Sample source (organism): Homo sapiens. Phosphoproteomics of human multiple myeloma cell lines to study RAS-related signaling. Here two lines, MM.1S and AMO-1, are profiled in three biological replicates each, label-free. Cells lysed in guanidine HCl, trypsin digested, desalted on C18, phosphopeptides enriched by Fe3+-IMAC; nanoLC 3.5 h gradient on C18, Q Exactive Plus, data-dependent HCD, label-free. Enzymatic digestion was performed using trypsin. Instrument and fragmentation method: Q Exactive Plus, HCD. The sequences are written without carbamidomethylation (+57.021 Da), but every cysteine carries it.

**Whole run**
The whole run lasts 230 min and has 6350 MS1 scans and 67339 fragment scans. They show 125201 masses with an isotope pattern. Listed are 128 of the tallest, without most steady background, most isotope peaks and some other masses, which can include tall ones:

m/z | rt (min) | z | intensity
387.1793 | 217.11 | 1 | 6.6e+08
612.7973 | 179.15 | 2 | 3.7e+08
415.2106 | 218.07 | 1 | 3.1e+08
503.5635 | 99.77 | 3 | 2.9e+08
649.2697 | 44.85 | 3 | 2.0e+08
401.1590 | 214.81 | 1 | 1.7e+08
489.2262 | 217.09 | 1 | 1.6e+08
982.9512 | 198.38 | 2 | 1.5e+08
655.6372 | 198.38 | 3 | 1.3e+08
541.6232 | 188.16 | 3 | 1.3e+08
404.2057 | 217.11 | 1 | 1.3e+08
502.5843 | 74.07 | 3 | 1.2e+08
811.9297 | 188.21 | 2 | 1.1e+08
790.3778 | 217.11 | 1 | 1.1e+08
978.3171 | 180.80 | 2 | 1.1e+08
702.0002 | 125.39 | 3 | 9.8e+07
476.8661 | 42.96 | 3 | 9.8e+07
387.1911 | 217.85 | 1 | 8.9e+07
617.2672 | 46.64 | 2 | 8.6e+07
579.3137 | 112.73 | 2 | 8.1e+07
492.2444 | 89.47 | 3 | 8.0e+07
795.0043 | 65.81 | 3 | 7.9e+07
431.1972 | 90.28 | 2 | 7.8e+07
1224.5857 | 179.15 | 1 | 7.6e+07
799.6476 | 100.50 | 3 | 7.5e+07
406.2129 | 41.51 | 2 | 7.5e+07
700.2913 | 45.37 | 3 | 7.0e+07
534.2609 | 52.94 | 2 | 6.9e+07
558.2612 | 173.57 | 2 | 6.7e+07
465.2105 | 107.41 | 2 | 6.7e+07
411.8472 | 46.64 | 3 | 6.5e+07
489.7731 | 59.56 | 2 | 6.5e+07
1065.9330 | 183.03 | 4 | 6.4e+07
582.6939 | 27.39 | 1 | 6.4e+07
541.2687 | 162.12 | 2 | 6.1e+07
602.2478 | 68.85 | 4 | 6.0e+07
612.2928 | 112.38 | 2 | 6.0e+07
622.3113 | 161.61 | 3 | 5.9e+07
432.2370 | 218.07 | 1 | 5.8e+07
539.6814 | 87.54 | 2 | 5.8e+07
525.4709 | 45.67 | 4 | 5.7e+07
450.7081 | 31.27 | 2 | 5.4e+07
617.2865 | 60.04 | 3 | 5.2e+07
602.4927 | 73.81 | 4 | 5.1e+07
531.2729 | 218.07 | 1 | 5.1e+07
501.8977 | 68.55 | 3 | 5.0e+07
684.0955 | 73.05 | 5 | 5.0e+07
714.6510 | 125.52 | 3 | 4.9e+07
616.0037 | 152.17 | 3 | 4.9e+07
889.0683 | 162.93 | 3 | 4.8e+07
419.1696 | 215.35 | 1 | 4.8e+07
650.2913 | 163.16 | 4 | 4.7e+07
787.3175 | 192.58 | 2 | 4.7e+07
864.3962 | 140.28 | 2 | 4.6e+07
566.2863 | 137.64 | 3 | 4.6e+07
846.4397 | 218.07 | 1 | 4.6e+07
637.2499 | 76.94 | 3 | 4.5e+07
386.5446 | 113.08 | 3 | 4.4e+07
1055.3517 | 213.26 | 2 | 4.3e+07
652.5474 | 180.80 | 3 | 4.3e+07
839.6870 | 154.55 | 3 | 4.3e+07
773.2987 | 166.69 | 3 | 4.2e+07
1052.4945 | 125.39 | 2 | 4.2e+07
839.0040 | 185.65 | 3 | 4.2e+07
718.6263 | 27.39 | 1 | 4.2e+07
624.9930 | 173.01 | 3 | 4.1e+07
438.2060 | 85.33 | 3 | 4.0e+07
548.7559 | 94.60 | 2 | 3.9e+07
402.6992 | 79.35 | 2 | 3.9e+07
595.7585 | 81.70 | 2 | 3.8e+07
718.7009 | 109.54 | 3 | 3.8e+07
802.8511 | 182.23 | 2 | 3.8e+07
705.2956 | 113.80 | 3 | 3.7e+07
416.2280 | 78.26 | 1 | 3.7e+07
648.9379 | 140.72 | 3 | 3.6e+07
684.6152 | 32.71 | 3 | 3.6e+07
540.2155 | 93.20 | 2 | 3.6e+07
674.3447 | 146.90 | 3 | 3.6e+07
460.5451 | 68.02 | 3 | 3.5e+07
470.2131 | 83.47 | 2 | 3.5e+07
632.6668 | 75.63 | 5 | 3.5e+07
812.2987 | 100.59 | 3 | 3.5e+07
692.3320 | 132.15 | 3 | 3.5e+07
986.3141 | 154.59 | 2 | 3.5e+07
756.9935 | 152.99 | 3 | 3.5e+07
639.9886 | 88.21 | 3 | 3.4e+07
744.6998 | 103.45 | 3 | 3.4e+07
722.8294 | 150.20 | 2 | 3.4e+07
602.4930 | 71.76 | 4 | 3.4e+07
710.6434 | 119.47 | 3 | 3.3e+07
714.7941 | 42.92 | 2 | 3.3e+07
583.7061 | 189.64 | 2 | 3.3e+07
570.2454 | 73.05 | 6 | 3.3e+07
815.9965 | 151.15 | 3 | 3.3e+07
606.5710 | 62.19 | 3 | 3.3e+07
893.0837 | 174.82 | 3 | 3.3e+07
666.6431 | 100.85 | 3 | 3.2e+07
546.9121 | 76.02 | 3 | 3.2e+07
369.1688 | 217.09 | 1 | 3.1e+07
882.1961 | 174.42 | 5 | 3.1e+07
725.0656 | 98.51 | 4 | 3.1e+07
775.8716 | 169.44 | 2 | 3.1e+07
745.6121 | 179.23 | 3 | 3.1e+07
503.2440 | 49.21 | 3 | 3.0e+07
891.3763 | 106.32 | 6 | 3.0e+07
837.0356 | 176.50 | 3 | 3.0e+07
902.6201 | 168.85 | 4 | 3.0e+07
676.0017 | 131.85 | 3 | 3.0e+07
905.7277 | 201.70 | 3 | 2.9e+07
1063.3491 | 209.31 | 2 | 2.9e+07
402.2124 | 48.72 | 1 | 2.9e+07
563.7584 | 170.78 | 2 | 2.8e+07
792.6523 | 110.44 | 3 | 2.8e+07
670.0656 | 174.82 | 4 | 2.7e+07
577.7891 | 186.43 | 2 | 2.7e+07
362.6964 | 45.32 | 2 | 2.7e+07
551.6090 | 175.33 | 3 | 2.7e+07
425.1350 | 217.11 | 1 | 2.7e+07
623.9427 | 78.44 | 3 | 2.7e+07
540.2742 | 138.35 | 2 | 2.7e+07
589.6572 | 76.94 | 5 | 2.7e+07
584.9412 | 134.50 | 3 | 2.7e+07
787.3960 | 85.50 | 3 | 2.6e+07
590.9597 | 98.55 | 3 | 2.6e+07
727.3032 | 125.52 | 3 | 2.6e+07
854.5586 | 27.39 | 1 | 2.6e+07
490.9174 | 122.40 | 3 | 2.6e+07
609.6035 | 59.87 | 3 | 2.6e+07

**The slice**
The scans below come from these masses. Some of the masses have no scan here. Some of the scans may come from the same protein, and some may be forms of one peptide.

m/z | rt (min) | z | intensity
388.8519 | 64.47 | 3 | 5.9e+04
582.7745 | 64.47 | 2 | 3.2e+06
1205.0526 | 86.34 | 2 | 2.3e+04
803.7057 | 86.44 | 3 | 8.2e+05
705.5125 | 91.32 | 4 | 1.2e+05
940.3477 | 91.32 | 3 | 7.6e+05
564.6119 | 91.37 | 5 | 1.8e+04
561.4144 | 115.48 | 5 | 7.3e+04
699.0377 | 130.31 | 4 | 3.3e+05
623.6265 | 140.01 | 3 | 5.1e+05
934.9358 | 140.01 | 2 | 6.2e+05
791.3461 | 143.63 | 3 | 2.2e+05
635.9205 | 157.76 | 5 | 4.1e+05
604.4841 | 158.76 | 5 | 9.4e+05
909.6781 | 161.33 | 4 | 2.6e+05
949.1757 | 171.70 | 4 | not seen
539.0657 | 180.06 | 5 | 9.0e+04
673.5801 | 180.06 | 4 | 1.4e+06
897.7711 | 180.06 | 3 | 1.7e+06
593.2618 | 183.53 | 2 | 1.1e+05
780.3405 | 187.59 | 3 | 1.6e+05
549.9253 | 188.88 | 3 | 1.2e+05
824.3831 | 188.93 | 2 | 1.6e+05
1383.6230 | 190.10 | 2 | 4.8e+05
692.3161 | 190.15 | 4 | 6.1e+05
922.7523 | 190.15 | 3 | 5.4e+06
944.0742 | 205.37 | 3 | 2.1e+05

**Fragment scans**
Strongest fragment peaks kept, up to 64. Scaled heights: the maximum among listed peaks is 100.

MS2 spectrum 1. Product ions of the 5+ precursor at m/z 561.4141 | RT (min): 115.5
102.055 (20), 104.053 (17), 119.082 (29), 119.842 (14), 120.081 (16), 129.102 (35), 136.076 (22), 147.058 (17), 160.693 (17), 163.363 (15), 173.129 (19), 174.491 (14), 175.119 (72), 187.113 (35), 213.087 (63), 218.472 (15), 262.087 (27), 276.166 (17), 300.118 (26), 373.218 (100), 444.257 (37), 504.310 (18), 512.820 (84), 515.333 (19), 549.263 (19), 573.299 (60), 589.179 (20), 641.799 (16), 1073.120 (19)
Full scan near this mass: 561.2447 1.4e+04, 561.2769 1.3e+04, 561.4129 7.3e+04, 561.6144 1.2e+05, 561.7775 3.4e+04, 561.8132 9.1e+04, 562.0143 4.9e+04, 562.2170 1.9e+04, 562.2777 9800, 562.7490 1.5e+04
Fragment matches: 175.119 [y1], 276.166 [y2], 373.218 [y3], 187.113 [y3^2], 444.257 [y4], 573.299 [y5], 262.087 [b2], 213.087 [internal DP], 300.118 [internal PDS], 102.055 [imm. E], 104.053 [imm. M]
Plausible peptides: {"TCEERPAEDGS[Phospho]DEEDPDSMEAPTR": "uncertain", "TCEERPAEDGSDEEDPDS[Phospho]MEAPTR": "outside chance", "T[Phospho]CEERPAEDGSDEEDPDSMEAPTR": "outside chance"}
The doubt is over which residue is modified.

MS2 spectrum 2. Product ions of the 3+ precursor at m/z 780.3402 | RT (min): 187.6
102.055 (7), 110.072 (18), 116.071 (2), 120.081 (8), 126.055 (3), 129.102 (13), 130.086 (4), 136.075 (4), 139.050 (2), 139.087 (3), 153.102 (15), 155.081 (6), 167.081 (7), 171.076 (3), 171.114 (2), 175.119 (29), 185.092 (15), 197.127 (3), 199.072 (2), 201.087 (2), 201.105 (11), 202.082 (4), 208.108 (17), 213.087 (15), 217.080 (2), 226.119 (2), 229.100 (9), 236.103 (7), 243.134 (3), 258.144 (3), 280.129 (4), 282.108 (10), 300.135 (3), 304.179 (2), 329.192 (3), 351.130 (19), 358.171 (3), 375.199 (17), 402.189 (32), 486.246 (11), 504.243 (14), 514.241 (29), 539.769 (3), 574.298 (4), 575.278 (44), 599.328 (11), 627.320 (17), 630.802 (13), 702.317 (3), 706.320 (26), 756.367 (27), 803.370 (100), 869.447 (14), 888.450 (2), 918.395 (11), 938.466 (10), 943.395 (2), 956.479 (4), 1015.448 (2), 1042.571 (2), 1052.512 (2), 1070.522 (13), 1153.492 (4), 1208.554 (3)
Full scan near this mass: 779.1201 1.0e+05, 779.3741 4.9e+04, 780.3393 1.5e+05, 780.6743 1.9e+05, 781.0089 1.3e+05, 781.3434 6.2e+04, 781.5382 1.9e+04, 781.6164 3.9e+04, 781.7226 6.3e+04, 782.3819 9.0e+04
Fragment matches: 175.119 [y1], 375.199 [y3], 504.243 [y4], 575.278 [y5], 706.320 [y6], 803.370 [y7], 402.189 [y7^2], 918.395 [y8], 1015.448 [y9], 280.129 [b3], 514.241 [b5], 627.320 [b6], 756.367 [b7], 869.447 [b8], 956.479 [b9], 1070.522 [b10], 358.171 [y3-NH3], 938.466 [b9-H2O], 1052.512 [b10-H2O], 155.081 [a2], 486.246 [a5], 599.328 [a6], 185.092 [internal PD-CO], 201.087 [internal AE], 201.105 [internal PM-CO], 202.082 [internal SN], 213.087 [internal PD], 229.100 [internal PM], 243.134 [internal IE], 300.135 [internal PMA], 574.298 [internal PPHIE], 102.055 [imm. E], 110.072 [imm. H]
Plausible peptides: {"[Gln->pyro-Glu]-QAPPHIELSNSS[Phospho]PDPMAEAER": "probable", "[Gln->pyro-Glu]-QAPPHIELSNS[Phospho]SPDPMAEAER": "outside chance"}
The doubt is over which residue is modified.

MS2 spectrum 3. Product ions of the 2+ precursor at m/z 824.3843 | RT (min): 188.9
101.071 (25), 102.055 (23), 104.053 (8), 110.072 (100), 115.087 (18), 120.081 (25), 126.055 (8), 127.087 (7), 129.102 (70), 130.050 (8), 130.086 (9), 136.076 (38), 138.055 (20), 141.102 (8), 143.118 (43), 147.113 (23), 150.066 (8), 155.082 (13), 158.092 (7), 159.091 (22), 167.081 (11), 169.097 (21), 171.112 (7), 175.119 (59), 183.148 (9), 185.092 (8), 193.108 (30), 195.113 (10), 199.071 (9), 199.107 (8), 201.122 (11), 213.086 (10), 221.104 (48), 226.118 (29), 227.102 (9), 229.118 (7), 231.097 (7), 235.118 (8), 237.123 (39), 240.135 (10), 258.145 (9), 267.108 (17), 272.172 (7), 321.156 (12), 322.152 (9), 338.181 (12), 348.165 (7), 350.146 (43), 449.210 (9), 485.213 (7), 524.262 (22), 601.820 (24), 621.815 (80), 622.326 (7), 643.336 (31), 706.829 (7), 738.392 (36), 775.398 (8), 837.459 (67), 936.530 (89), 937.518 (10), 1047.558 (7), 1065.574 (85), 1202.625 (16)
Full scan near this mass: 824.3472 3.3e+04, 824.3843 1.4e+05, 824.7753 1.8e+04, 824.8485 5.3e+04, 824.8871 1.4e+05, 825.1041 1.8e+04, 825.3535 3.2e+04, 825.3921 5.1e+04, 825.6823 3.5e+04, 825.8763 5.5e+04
Fragment matches: 175.119 [y1], 338.181 [y2], 524.262 [y3], 738.392 [y5], 837.459 [y6], 936.530 [y7], 1065.574 [y8], 1202.625 [y9], 601.820 [y9^2], 158.092 [y1-NH3], 321.156 [y2-NH3], 1047.558 [y8-H2O], 643.336 [y10-H3PO4^2], 485.213 [b4-H3PO4], 237.123 [a2], 775.398 [parent-H3PO4^2], 201.122 [internal VT], 229.118 [internal EV], 267.108 [internal HE], 102.055 [imm. E], 110.072 [imm. H], 136.076 [imm. Y], 159.091 [imm. W]
Plausible peptides: {"TYT[Phospho]HEVVTLWYR": "probable", "T[Phospho]YTHEVVTLWYR": "outside chance"}
The doubt is over which residue is modified.

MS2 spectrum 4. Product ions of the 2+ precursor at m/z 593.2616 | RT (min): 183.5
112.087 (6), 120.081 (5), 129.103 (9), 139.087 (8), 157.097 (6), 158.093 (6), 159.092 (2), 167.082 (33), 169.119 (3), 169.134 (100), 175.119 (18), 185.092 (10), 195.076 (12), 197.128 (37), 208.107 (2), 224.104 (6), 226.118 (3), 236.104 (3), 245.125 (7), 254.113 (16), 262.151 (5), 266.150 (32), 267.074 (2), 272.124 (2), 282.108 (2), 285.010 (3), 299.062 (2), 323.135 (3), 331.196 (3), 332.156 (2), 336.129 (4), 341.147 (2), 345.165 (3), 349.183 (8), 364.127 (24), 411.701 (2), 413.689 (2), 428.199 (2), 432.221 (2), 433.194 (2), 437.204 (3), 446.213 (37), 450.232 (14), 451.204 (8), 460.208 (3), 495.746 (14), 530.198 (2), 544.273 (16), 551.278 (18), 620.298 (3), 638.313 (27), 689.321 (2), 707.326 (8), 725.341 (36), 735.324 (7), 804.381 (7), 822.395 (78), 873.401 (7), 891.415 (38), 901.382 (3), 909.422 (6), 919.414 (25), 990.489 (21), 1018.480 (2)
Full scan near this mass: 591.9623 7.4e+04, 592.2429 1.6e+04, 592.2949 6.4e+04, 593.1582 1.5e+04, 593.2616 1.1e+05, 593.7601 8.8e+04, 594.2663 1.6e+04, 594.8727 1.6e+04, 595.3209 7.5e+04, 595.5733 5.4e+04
Fragment matches: 175.119 [y1], 262.151 [y2], 349.183 [y3], 450.232 [y4], 551.278 [y5], 638.313 [y6], 725.341 [y7], 822.395 [y8], 411.701 [y8^2], 197.128 [b2], 364.127 [b3], 158.093 [y1-NH3], 245.125 [y2-NH3], 332.156 [y3-NH3], 432.221 [y4-H2O], 620.298 [y6-H2O], 707.326 [y7-H2O], 804.381 [y8-H2O], 891.415 [y9-H3PO4], 446.213 [y9-H3PO4^2], 990.489 [y10-H3PO4], 495.746 [y10-H3PO4^2], 266.150 [b3-H3PO4], 530.198 [b5-H2O], 169.134 [a2], 336.129 [a3], 544.273 [parent-H3PO4^2], 157.097 [internal PS-CO], 167.082 [internal PS-H2O], 185.092 [internal PS], 254.113 [internal PSS-H2O], 267.074 [internal VS[Phospho]], 272.124 [internal PSS], 112.087 [imm. R-NH3]
Plausible peptides: {"PVS[Phospho]PSSTTSSR": "secure"}

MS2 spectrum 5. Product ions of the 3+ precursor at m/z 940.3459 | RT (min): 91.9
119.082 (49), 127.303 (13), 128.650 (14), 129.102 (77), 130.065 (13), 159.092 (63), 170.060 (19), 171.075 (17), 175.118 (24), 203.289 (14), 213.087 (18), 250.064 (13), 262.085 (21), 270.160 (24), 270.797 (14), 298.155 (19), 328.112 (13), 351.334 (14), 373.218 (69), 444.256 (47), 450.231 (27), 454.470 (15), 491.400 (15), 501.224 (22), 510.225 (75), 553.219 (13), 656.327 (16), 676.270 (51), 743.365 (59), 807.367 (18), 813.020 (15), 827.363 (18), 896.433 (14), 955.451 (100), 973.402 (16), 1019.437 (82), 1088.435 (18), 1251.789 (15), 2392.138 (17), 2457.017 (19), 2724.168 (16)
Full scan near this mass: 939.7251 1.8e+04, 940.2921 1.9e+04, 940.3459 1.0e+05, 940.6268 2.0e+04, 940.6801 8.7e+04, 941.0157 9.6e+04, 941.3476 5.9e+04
Fragment matches: 175.118 [y1], 373.218 [y3], 444.256 [y4], 807.367 [y7], 1019.437 [y9], 510.225 [y9^2], 262.085 [b2], 676.270 [b5], 973.402 [b8], 1088.435 [b9], 743.365 [y7-CH4SO], 955.451 [y9-CH4SO], 501.224 [y9-H2O^2], 328.112 [internal DPD]
Plausible peptides: {"TCEERPAEDGS[Phospho]DEEDPDSM[Oxidation]EAPTR": "probable"}

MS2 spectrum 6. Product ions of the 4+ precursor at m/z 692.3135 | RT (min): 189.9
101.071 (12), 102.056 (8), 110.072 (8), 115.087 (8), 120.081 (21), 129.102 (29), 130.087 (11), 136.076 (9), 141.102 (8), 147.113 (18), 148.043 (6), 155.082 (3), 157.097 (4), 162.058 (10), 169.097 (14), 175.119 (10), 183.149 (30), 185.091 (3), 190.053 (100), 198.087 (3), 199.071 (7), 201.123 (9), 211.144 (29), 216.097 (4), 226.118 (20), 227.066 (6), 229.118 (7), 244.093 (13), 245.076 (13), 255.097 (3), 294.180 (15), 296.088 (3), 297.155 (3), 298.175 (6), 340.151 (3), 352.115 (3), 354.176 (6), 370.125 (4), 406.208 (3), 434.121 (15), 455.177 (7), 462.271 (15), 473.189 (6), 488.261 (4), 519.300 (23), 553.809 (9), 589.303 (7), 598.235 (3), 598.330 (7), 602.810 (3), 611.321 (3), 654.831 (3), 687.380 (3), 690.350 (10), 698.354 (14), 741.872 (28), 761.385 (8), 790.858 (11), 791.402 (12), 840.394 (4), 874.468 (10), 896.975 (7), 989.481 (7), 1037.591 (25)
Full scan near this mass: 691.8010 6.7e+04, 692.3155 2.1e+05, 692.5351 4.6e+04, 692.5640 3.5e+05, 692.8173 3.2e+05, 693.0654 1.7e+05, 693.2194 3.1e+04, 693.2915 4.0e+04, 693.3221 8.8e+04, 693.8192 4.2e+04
Fragment matches: 147.113 [y1], 294.180 [y2], 462.271 [y4], 687.380 [y6], 1037.591 [y9], 519.300 [y9^2], 790.858 [y14^2], 840.394 [y15^2], 190.053 [b1], 434.121 [b3], 129.102 [y1-H2O], 130.087 [y1-NH3], 553.809 [y10-H3PO4^2], 611.321 [y11-H3PO4^2], 654.831 [y12-H3PO4^2], 698.354 [y13-H3PO4^2], 741.872 [y14-H3PO4^2], 791.402 [y15-H3PO4^2], 255.097 [b2-CH4SO], 370.125 [b3-CH4SO], 598.235 [b5-CH4SO], 162.058 [a1], 141.102 [internal PA-CO], 157.097 [internal SP-CO], 169.097 [internal PA], 183.149 [internal PL-CO], 185.091 [internal SP], 198.087 [internal QS-H2O], 201.123 [internal DL-CO], 211.144 [internal PL], 216.097 [internal QS], 226.118 [internal PQ], 227.066 [internal ED-H2O], 229.118 [internal DL], 244.093 [internal DQ], 245.076 [internal ED], 297.155 [internal QPA], 298.175 [internal SPL], 473.189 [internal EDLD], 101.071 [imm. Q], 102.056 [imm. E], 120.081 [imm. F]
Plausible peptides: {"[Acetyl]-M[Oxidation]EDLDQSPLVSSSDS[Phospho]PPRPQPAFK": "secure"}

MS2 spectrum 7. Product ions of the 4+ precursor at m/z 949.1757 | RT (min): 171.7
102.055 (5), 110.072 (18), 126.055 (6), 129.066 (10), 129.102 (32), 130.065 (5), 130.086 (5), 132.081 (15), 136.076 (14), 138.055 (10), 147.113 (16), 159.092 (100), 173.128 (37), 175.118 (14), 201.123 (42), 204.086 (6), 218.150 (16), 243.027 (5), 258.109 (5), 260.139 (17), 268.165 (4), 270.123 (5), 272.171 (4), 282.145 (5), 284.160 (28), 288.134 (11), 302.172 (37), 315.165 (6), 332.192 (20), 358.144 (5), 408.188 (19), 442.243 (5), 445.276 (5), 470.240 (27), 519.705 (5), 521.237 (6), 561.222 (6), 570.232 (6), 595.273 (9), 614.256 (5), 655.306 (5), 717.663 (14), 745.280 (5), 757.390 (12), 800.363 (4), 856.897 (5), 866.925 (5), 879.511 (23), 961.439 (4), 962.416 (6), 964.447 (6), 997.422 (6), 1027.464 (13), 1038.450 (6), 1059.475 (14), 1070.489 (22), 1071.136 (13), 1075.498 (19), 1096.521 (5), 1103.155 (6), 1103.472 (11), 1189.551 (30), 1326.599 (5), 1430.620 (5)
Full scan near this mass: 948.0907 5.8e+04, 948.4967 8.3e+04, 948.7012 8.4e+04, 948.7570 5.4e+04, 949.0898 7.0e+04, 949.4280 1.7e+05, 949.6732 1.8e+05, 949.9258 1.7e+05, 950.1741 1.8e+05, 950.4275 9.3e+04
Fragment matches: 147.113 [y1], 218.150 [y2], 332.192 [y3], 445.276 [y4], 1189.551 [y10], 595.273 [y10^2], 1326.599 [y11], 856.897 [y15^2], 1075.498 [y19^2], 201.123 [b2], 302.172 [b3], 129.102 [y1-H2O], 130.086 [y1-NH3], 315.165 [y3-NH3], 284.160 [b3-H2O], 470.240 [b4-H2O], 173.128 [a2], 129.066 [internal AG], 258.109 [internal EQ], 260.139 [internal TW-CO], 270.123 [internal TW-H2O], 282.145 [internal PPS], 288.134 [internal TW], 745.280 [internal PCETEQ], 102.055 [imm. E], 110.072 [imm. H], 159.092 [imm. W]
Plausible peptides: {"SLTWPPSGS[Phospho]PSHAGTTPPENGLSEHPCETEQINAK": "uncertain", "SLTWPPSGSPSHAGTT[Phospho]PPENGLSEHPCETEQINAK": "outside chance", "SLTWPPS[Phospho]GSPSHAGTTPPENGLSEHPCETEQINAK": "outside chance", "SLTWPPSGSPS[Phospho]HAGTTPPENGLSEHPCETEQINAK": "outside chance"}
The doubt is over which residue is modified.

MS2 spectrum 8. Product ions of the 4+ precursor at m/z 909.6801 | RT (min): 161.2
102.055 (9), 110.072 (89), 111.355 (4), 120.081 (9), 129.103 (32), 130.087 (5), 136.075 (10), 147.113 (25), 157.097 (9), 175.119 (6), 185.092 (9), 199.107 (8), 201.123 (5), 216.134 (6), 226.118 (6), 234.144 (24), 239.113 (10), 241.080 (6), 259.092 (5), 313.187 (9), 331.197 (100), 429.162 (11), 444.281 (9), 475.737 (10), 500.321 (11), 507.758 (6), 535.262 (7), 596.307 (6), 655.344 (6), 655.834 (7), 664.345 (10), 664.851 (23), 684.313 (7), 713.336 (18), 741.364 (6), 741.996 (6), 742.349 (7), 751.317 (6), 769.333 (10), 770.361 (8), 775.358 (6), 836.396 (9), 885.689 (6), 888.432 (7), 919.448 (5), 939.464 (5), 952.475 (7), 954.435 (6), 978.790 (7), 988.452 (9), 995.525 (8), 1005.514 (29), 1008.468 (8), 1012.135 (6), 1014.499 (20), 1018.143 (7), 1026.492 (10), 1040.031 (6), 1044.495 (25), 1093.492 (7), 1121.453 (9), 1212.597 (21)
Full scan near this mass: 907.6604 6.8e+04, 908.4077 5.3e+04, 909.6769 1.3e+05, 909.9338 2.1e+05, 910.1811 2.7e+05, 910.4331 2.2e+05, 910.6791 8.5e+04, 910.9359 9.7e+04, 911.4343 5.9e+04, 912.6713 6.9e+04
Fragment matches: 147.113 [y1], 234.144 [y2], 331.197 [y3], 444.281 [y4], 1014.499 [y10], 507.758 [y10^2], 1212.597 [y12], 1093.492 [b19^2], 129.103 [y1-H2O], 130.087 [y1-NH3], 216.134 [y2-H2O], 313.187 [y3-H2O], 157.097 [y3-H2O^2], 1005.514 [b10-H3PO4], 713.336 [b13-H3PO4^2], 1044.495 [b19-H3PO4^2], 185.092 [internal PS], 199.107 [internal TP], 201.123 [internal LS], 239.113 [internal HT], 429.162 [internal PSED], 102.055 [imm. E], 110.072 [imm. H], 136.075 [imm. Y]
Plausible peptides: {"RGLLSNHTGS[Phospho]PRS[Phospho]PSTTYLHTPTPSEDAAIPSK": "uncertain", "RGLLS[Phospho]NHTGSPRS[Phospho]PSTTYLHTPTPSEDAAIPSK": "outside chance", "RGLLSNHT[Phospho]GSPRS[Phospho]PSTTYLHTPTPSEDAAIPSK": "outside chance"}
The doubt is over which residue is modified.

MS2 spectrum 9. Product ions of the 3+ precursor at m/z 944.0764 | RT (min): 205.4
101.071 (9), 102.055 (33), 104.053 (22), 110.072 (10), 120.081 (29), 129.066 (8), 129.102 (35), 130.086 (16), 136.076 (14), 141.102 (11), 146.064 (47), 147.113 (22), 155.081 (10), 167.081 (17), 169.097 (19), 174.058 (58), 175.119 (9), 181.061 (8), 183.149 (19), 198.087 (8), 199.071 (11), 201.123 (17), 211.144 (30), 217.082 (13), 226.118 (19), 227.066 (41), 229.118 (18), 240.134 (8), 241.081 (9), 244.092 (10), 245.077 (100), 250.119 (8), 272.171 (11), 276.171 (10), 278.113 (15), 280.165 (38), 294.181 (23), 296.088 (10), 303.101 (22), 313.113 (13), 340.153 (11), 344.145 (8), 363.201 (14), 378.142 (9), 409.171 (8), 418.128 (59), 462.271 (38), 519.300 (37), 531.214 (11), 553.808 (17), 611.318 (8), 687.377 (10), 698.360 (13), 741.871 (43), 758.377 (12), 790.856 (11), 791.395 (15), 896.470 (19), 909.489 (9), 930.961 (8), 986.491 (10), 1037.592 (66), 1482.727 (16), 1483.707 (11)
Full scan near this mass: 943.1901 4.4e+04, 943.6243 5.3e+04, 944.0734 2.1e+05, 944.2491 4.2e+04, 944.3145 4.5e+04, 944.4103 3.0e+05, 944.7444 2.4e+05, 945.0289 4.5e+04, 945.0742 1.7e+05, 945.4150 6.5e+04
Compared with scan 6, the neutral mass is about 63.98 Da heavier. Shared peaks include scan 6's y1, y2, y4, y6, y9, y9^2 and y14^2.
Fragment matches: 147.113 [y1], 294.181 [y2], 462.271 [y4], 687.377 [y6], 1037.592 [y9], 519.300 [y9^2], 790.856 [y14^2], 174.058 [b1], 303.101 [b2], 418.128 [b3], 531.214 [b4], 129.102 [y1-H2O], 130.086 [y1-NH3], 276.171 [y2-H2O], 553.808 [y10-H3PO4^2], 611.318 [y11-H3PO4^2], 698.360 [y13-H3PO4^2], 1482.727 [y14-H3PO4], 741.871 [y14-H3PO4^2], 896.470 [y17-H3PO4^2], 146.064 [a1], 141.102 [internal PA-CO], 169.097 [internal PA], 183.149 [internal PL-CO], 201.123 [internal DL-CO], 211.144 [internal PL], 217.082 [internal ED-CO], 226.118 [internal PQ], 227.066 [internal ED-H2O], 229.118 [internal DL], 244.092 [internal DQ], 245.077 [internal ED], 344.145 [internal DLD], 378.142 [internal S[Phospho]PL], 101.071 [imm. Q], 102.055 [imm. E], 104.053 [imm. M], 120.081 [imm. F]
Plausible peptides: {"[Acetyl]-MEDLDQS[Phospho]PLVSSSDS[Phospho]PPRPQPAFK": "secure"}

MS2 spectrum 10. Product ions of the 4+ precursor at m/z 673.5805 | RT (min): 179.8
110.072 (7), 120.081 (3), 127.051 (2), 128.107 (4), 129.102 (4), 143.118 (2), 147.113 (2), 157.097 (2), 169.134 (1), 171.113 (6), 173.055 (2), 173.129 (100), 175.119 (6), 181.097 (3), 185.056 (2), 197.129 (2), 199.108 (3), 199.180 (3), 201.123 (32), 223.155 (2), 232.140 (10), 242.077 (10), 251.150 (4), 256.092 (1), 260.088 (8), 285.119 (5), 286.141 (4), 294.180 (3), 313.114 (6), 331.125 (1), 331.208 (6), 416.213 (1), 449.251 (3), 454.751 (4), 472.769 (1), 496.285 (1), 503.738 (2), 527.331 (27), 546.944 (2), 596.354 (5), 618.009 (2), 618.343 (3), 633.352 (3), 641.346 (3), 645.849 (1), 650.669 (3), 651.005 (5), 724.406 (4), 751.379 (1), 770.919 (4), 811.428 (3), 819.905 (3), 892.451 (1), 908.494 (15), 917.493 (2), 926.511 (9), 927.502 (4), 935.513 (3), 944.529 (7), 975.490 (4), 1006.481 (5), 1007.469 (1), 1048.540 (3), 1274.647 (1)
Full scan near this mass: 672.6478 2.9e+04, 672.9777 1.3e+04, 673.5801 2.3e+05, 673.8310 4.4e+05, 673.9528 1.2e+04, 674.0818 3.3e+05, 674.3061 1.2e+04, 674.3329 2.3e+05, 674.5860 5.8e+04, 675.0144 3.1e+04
Fragment matches: 175.119 [y1], 232.140 [y2], 331.208 [y3], 527.331 [y5], 1006.481 [y9], 503.738 [y9^2], 201.123 [b2], 724.406 [b14^2], 596.354 [y6-H3PO4], 908.494 [y9-H3PO4], 454.751 [y9-H3PO4^2], 751.379 [y14-H3PO4^2], 819.905 [y15-H3PO4^2], 975.490 [y18-H3PO4^2], 173.129 [a2], 129.102 [internal VG-CO], 143.118 [internal LG-CO], 157.097 [internal VG], 169.134 [internal PV-CO], 171.113 [internal LG], 173.055 [internal GD], 181.097 [internal PT-H2O], 197.129 [internal PV], 199.108 [internal PT], 223.155 [internal LH-CO], 242.077 [internal GDS-H2O], 251.150 [internal LH], 260.088 [internal GDS], 286.141 [internal LGD], 331.125 [internal GDSA], 449.251 [internal PTLH], 110.072 [imm. H]
Plausible peptides: {"SLLGDSAPTLHLNKGT[Phospho]PSQS[Phospho]PVVGR": "probable", "SLLGDS[Phospho]APTLHLNKGTPSQS[Phospho]PVVGR": "outside chance"}
The doubt is over which residue is modified.

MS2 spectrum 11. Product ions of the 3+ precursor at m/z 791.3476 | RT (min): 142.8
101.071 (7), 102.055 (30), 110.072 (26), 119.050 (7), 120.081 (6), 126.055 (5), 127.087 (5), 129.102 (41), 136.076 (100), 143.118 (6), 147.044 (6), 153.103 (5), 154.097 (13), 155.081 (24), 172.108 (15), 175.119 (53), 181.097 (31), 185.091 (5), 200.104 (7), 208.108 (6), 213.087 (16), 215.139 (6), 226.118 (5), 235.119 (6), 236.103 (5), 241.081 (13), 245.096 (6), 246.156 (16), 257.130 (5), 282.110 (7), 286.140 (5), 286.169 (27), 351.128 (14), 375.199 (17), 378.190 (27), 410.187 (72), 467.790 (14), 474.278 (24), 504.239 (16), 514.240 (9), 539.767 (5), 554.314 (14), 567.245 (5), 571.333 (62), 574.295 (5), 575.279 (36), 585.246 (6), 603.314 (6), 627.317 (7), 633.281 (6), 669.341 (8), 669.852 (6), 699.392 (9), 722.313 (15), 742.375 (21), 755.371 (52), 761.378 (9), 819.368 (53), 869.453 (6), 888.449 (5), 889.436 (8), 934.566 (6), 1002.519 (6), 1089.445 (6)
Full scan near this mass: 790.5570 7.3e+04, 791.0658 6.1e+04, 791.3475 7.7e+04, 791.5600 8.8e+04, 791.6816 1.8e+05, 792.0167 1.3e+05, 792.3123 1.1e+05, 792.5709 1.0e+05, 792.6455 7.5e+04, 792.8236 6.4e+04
Fragment matches: 175.119 [y1], 375.199 [y3], 504.239 [y4], 575.279 [y5], 722.313 [y6], 819.368 [y7], 410.187 [y7^2], 200.104 [b2], 755.371 [y7-CH4SO], 378.190 [y7-CH4SO^2], 514.240 [b5-NH3], 257.130 [b5-H2O^2], 869.453 [b8-NH3], 101.071 [a1], 172.108 [a2], 574.295 [internal PPHIE], 102.055 [imm. E], 110.072 [imm. H]
Plausible peptides: {"QAPPHIELSNSS[Phospho]PDPM[Oxidation]AEAER": "uncertain", "QAPPHIELS[Phospho]NSSPDPM[Oxidation]AEAER": "outside chance", "QAPPHIELSNS[Phospho]SPDPM[Oxidation]AEAER": "outside chance"}
The doubt is over which residue is modified.

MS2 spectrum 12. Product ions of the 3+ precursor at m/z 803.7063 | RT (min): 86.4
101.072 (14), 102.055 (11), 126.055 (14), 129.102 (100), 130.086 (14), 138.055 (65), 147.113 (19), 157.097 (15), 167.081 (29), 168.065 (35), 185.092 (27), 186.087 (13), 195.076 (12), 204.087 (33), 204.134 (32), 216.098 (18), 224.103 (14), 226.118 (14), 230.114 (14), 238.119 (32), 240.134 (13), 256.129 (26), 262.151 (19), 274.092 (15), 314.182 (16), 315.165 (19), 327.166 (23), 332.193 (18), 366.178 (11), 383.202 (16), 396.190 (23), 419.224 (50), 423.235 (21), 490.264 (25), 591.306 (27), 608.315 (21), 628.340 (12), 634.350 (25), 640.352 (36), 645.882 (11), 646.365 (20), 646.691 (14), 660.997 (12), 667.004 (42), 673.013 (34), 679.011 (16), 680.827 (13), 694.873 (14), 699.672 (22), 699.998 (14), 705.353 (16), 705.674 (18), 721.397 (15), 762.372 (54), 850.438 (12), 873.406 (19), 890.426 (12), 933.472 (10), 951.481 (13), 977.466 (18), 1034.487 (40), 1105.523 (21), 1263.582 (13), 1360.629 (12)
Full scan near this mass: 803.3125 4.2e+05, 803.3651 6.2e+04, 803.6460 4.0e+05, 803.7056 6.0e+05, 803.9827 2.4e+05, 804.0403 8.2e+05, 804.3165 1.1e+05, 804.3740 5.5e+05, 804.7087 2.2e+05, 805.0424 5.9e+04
Fragment matches: 147.113 [y1], 204.134 [y2], 332.193 [y3], 419.224 [y4], 490.264 [y5], 591.306 [y6], 705.353 [y7], 762.372 [y8], 890.426 [y9], 977.466 [y10], 1034.487 [y11], 1105.523 [y12], 1263.582 [y14], 1360.629 [y15], 680.827 [y15^2], 186.087 [b2], 314.182 [b3], 129.102 [y1-H2O], 130.086 [y1-NH3], 315.165 [y3-NH3], 873.406 [y9-NH3], 383.202 [b4-H3PO4], 608.315 [b7-H3PO4], 721.397 [b8-H3PO4], 850.438 [b9-H3PO4], 951.481 [b10-H3PO4], 216.098 [internal AGS], 226.118 [internal PGA], 230.114 [internal SAA], 238.119 [internal PSA-H2O], 256.129 [internal PSA], 327.166 [internal PSAA], 101.072 [imm. Q], 102.055 [imm. E]
Plausible peptides: {"GQKS[Phospho]PGALETPSAAGSQGNTASQGK": "secure"}

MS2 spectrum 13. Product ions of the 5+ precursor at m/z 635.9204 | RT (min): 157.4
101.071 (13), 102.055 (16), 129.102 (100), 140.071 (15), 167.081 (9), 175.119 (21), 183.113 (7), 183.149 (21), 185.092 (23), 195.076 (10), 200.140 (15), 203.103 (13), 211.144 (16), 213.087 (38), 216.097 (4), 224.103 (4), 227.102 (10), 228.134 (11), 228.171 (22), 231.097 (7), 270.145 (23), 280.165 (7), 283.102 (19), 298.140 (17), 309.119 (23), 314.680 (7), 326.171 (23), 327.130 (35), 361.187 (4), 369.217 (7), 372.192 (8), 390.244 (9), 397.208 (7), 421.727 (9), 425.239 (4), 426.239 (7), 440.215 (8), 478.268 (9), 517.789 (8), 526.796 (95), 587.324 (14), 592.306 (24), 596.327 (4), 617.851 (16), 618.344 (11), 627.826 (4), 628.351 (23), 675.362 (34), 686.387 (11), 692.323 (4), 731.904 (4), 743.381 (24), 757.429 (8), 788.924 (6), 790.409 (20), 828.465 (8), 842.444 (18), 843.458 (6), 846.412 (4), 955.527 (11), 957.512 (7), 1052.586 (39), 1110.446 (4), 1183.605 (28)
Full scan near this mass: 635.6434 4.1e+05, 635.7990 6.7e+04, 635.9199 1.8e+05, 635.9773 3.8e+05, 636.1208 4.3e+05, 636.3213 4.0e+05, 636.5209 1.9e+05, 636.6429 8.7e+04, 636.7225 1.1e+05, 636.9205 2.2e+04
Fragment matches: 686.387 [y6], 757.429 [y7], 828.465 [y8], 957.512 [y9], 1183.605 [y11], 592.306 [y11^2], 627.826 [y12^2], 790.409 [y15^2], 228.171 [b2], 129.102 [y1-H2O], 675.362 [y13-H2O^2], 211.144 [b2-NH3], 101.071 [imm. Q], 102.055 [imm. E]
Plausible peptides: {"VKPPPS[Phospho]PTTEGPSLQPDLAPEEAAGTQRPK": "uncertain", "VKPPPSPTTEGPS[Phospho]LQPDLAPEEAAGTQRPK": "outside chance", "VKPPPSPTT[Phospho]EGPSLQPDLAPEEAAGTQRPK": "outside chance", "VKPPPSPT[Phospho]TEGPSLQPDLAPEEAAGTQRPK": "outside chance"}
The doubt is over which residue is modified.

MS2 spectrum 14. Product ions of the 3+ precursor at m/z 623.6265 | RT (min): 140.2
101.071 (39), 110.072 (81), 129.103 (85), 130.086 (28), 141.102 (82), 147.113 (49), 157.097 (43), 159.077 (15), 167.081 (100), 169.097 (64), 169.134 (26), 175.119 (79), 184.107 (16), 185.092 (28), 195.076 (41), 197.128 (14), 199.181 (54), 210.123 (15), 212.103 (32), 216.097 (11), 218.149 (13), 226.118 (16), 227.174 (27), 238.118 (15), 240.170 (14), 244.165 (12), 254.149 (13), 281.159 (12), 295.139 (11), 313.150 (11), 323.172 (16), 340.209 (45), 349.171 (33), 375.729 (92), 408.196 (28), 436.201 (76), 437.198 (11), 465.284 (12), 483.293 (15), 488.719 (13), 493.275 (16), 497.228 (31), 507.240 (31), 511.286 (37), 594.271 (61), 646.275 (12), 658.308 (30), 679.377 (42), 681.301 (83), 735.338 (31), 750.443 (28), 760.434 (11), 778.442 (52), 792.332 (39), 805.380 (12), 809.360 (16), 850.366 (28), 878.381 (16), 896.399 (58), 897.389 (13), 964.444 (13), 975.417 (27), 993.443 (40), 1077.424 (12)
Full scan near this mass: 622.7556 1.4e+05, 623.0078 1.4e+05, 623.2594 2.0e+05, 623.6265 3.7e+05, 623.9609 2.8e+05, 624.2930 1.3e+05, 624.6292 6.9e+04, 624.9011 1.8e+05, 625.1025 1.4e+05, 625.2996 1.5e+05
Fragment matches: 147.113 [y1], 349.171 [y3], 436.201 [y4], 507.240 [y5], 594.271 [y6], 681.301 [y7], 809.360 [y8], 896.399 [y9], 993.443 [y10], 497.228 [y10^2], 169.097 [b2], 511.286 [b6], 129.103 [y1-H2O], 130.086 [y1-NH3], 792.332 [y8-NH3], 878.381 [y9-H2O], 488.719 [y10-NH3^2], 493.275 [b6-H2O], 679.377 [b8-H3PO4], 778.442 [b9-H3PO4], 141.102 [a2], 240.170 [a3], 483.293 [a6], 157.097 [internal VG], 159.077 [internal SA], 167.081 [internal PS-H2O], 169.134 [internal PV-CO], 185.092 [internal PS], 197.128 [internal PV], 216.097 [internal SQ], 254.149 [internal PVG], 295.139 [internal PSQ-H2O], 313.150 [internal PSQ], 101.071 [imm. Q]
Plausible peptides: {"APVGSVVS[Phospho]VPSQSSASSDK": "probable", "APVGS[Phospho]VVSVPSQSSASSDK": "outside chance"}
The doubt is over which residue is modified.

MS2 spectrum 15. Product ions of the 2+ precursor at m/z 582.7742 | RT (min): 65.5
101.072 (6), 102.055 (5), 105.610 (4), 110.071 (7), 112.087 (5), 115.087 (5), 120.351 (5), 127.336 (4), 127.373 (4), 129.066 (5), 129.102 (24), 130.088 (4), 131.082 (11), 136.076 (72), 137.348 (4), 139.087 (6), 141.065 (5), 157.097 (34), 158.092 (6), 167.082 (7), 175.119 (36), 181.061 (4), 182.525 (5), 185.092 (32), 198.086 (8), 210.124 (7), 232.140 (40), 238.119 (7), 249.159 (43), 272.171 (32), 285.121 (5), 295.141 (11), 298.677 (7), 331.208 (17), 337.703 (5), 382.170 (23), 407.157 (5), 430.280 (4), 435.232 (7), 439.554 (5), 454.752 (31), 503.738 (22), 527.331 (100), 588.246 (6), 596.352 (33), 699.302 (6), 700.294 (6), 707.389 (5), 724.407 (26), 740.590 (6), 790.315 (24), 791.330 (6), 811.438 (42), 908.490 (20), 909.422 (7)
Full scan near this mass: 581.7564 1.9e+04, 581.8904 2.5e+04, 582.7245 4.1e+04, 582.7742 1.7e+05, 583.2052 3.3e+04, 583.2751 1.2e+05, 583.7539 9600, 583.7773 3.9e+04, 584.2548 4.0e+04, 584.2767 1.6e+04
Against scan 10, this peptide measures about 1526.76 Da lighter. Recurring here: scan 10's y1, y2, y3, y5 and y9^2.
Fragment matches: 175.119 [y1], 232.140 [y2], 331.208 [y3], 430.280 [y4], 527.331 [y5], 909.422 [y8], 503.738 [y9^2], 158.092 [y1-NH3], 596.352 [y6-H3PO4], 298.677 [y6-H3PO4^2], 724.407 [y7-H3PO4], 811.438 [y8-H3PO4], 908.490 [y9-H3PO4], 454.752 [y9-H3PO4^2], 141.065 [b2-H2O], 238.119 [b3-H2O], 131.082 [a2], 129.102 [internal VG-CO], 157.097 [internal VG], 167.082 [internal PS-H2O], 185.092 [internal PS], 101.072 [imm. Q], 112.087 [imm. R-NH3]
Plausible peptides: {"GTPSQS[Phospho]PVVGR": "secure"}

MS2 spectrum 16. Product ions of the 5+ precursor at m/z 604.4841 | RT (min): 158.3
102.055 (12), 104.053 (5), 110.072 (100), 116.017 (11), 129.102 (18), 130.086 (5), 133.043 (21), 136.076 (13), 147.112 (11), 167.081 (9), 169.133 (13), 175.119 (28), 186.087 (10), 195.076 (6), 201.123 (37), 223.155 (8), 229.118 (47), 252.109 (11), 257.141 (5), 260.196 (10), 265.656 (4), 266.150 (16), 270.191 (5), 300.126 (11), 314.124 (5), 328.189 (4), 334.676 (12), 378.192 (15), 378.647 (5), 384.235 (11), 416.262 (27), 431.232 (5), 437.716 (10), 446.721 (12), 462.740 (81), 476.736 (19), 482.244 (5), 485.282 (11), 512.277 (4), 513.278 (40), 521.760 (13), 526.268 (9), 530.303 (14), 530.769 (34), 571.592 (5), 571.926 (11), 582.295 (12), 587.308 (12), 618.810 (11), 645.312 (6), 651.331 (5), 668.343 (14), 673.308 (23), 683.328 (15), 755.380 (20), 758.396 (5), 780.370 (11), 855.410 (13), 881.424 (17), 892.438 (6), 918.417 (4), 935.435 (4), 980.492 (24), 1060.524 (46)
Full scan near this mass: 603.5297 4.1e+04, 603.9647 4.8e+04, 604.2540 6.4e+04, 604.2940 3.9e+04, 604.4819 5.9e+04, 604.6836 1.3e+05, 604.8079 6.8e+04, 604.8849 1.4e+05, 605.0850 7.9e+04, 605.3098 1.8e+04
Fragment matches: 175.119 [y1], 416.262 [y3], 266.150 [y4^2], 668.343 [y5], 334.676 [y5^2], 755.380 [y6], 378.192 [y6^2], 892.438 [y7], 446.721 [y7^2], 482.244 [y8^2], 1060.524 [y9], 530.769 [y9^2], 587.308 [y10^2], 935.435 [y16^2], 270.191 [b2], 384.235 [b3], 513.278 [b4], 257.141 [b4^2], 673.308 [b5], 651.331 [y5-NH3], 437.716 [y7-H2O^2], 521.760 [y9-H2O^2], 855.410 [b7-H3PO4], 476.736 [b8-H3PO4^2], 526.268 [b9-H3PO4^2], 618.810 [b11-H3PO4^2], 683.328 [b12-H3PO4^2], 485.282 [a4], 645.312 [a5], 186.087 [internal AN], 201.123 [internal DL-CO], 229.118 [internal DL], 252.109 [internal NH], 102.055 [imm. E], 104.053 [imm. M], 110.072 [imm. H], 133.043 [imm. C(cam)]
Plausible peptides: {"RLNECIS[Phospho]PVANEMNHLPAHSHDLQR": "secure"}

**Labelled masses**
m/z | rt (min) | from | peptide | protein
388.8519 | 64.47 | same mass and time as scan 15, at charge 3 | GTPSQS[Phospho]PVVGR | AGFG1
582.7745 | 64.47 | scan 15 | GTPSQS[Phospho]PVVGR | AGFG1
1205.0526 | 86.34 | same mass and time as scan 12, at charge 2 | GQKS[Phospho]PGALETPSAAGSQGNTASQGK | PALM2AKAP2
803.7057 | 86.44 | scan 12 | GQKS[Phospho]PGALETPSAAGSQGNTASQGK | PALM2AKAP2
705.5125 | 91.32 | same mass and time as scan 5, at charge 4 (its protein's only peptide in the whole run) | TCEERPAEDGS[Phospho]DEEDPDSM[Oxidation]EAPTR | WDR55 (rests on one peptide)
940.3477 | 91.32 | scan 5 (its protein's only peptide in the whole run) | TCEERPAEDGS[Phospho]DEEDPDSM[Oxidation]EAPTR | WDR55 (rests on one peptide)
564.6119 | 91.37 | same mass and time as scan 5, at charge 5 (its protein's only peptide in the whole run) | TCEERPAEDGS[Phospho]DEEDPDSM[Oxidation]EAPTR | WDR55 (rests on one peptide)
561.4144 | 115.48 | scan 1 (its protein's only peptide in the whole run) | TCEERPAEDGS[Phospho]DEEDPDSMEAPTR (site uncertain) | WDR55 (rests on one peptide)
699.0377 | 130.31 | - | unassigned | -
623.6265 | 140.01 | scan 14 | APVGSVVS[Phospho]VPSQSSASSDK (site uncertain) | AGFG1
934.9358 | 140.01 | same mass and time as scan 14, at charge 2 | APVGSVVS[Phospho]VPSQSSASSDK (site uncertain) | AGFG1
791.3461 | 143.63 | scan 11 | QAPPHIELSNSS[Phospho]PDPM[Oxidation]AEAER (site uncertain) | PALM2AKAP2
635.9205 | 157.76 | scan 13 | VKPPPS[Phospho]PTTEGPSLQPDLAPEEAAGTQRPK (site uncertain) | PALM2AKAP2
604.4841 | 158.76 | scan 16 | RLNECIS[Phospho]PVANEMNHLPAHSHDLQR | SP100
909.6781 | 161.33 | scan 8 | RGLLSNHTGS[Phospho]PRS[Phospho]PSTTYLHTPTPSEDAAIPSK (uncertain) | CHAF1A, if the peptide is right
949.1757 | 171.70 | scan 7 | SLTWPPSGS[Phospho]PSHAGTTPPENGLSEHPCETEQINAK (site uncertain) | SP100
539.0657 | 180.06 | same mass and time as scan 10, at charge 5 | SLLGDSAPTLHLNKGT[Phospho]PSQS[Phospho]PVVGR (site uncertain) | AGFG1
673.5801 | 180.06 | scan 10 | SLLGDSAPTLHLNKGT[Phospho]PSQS[Phospho]PVVGR (site uncertain) | AGFG1
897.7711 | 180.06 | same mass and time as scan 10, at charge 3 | SLLGDSAPTLHLNKGT[Phospho]PSQS[Phospho]PVVGR (site uncertain) | AGFG1
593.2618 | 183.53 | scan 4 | PVS[Phospho]PSSTTSSR | PALM2AKAP2
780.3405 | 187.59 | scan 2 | [Gln->pyro-Glu]-QAPPHIELSNSS[Phospho]PDPMAEAER (site uncertain) | PALM2AKAP2
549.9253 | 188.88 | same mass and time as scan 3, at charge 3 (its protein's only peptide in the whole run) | TYT[Phospho]HEVVTLWYR (site uncertain) | CDK2 (or a close relative) (rests on one peptide)
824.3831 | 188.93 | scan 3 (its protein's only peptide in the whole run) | TYT[Phospho]HEVVTLWYR (site uncertain) | CDK2 (or a close relative) (rests on one peptide)
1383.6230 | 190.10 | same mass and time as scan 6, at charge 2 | [Acetyl]-M[Oxidation]EDLDQSPLVSSSDS[Phospho]PPRPQPAFK | RTN4
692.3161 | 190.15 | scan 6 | [Acetyl]-M[Oxidation]EDLDQSPLVSSSDS[Phospho]PPRPQPAFK | RTN4
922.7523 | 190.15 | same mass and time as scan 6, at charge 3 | [Acetyl]-M[Oxidation]EDLDQSPLVSSSDS[Phospho]PPRPQPAFK | RTN4
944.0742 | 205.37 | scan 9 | [Acetyl]-MEDLDQS[Phospho]PLVSSSDS[Phospho]PPRPQPAFK | RTN4

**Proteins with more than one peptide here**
- Scans 2, 4, 11, 12 and 13: 4 peptides of PALM2-AKAP2 fusion protein (PALM2AKAP2, Q9Y2D5). These scans cover residues 341-361, 381-391, 621-645 and 1004-1033 of its 1103 residues.
- Scans 7 and 16: 2 peptides of Nuclear autoantigen Sp-100 (SP100, P23497). These scans cover residues 12-36 and 183-217 of its 879 residues.
- Scans 10, 14 and 15: 3 peptides of Arf-GAP domain and FG repeat-containing protein 1 (AGFG1, P52594). These scans cover residues 162-186 and 355-373 of its 562 residues.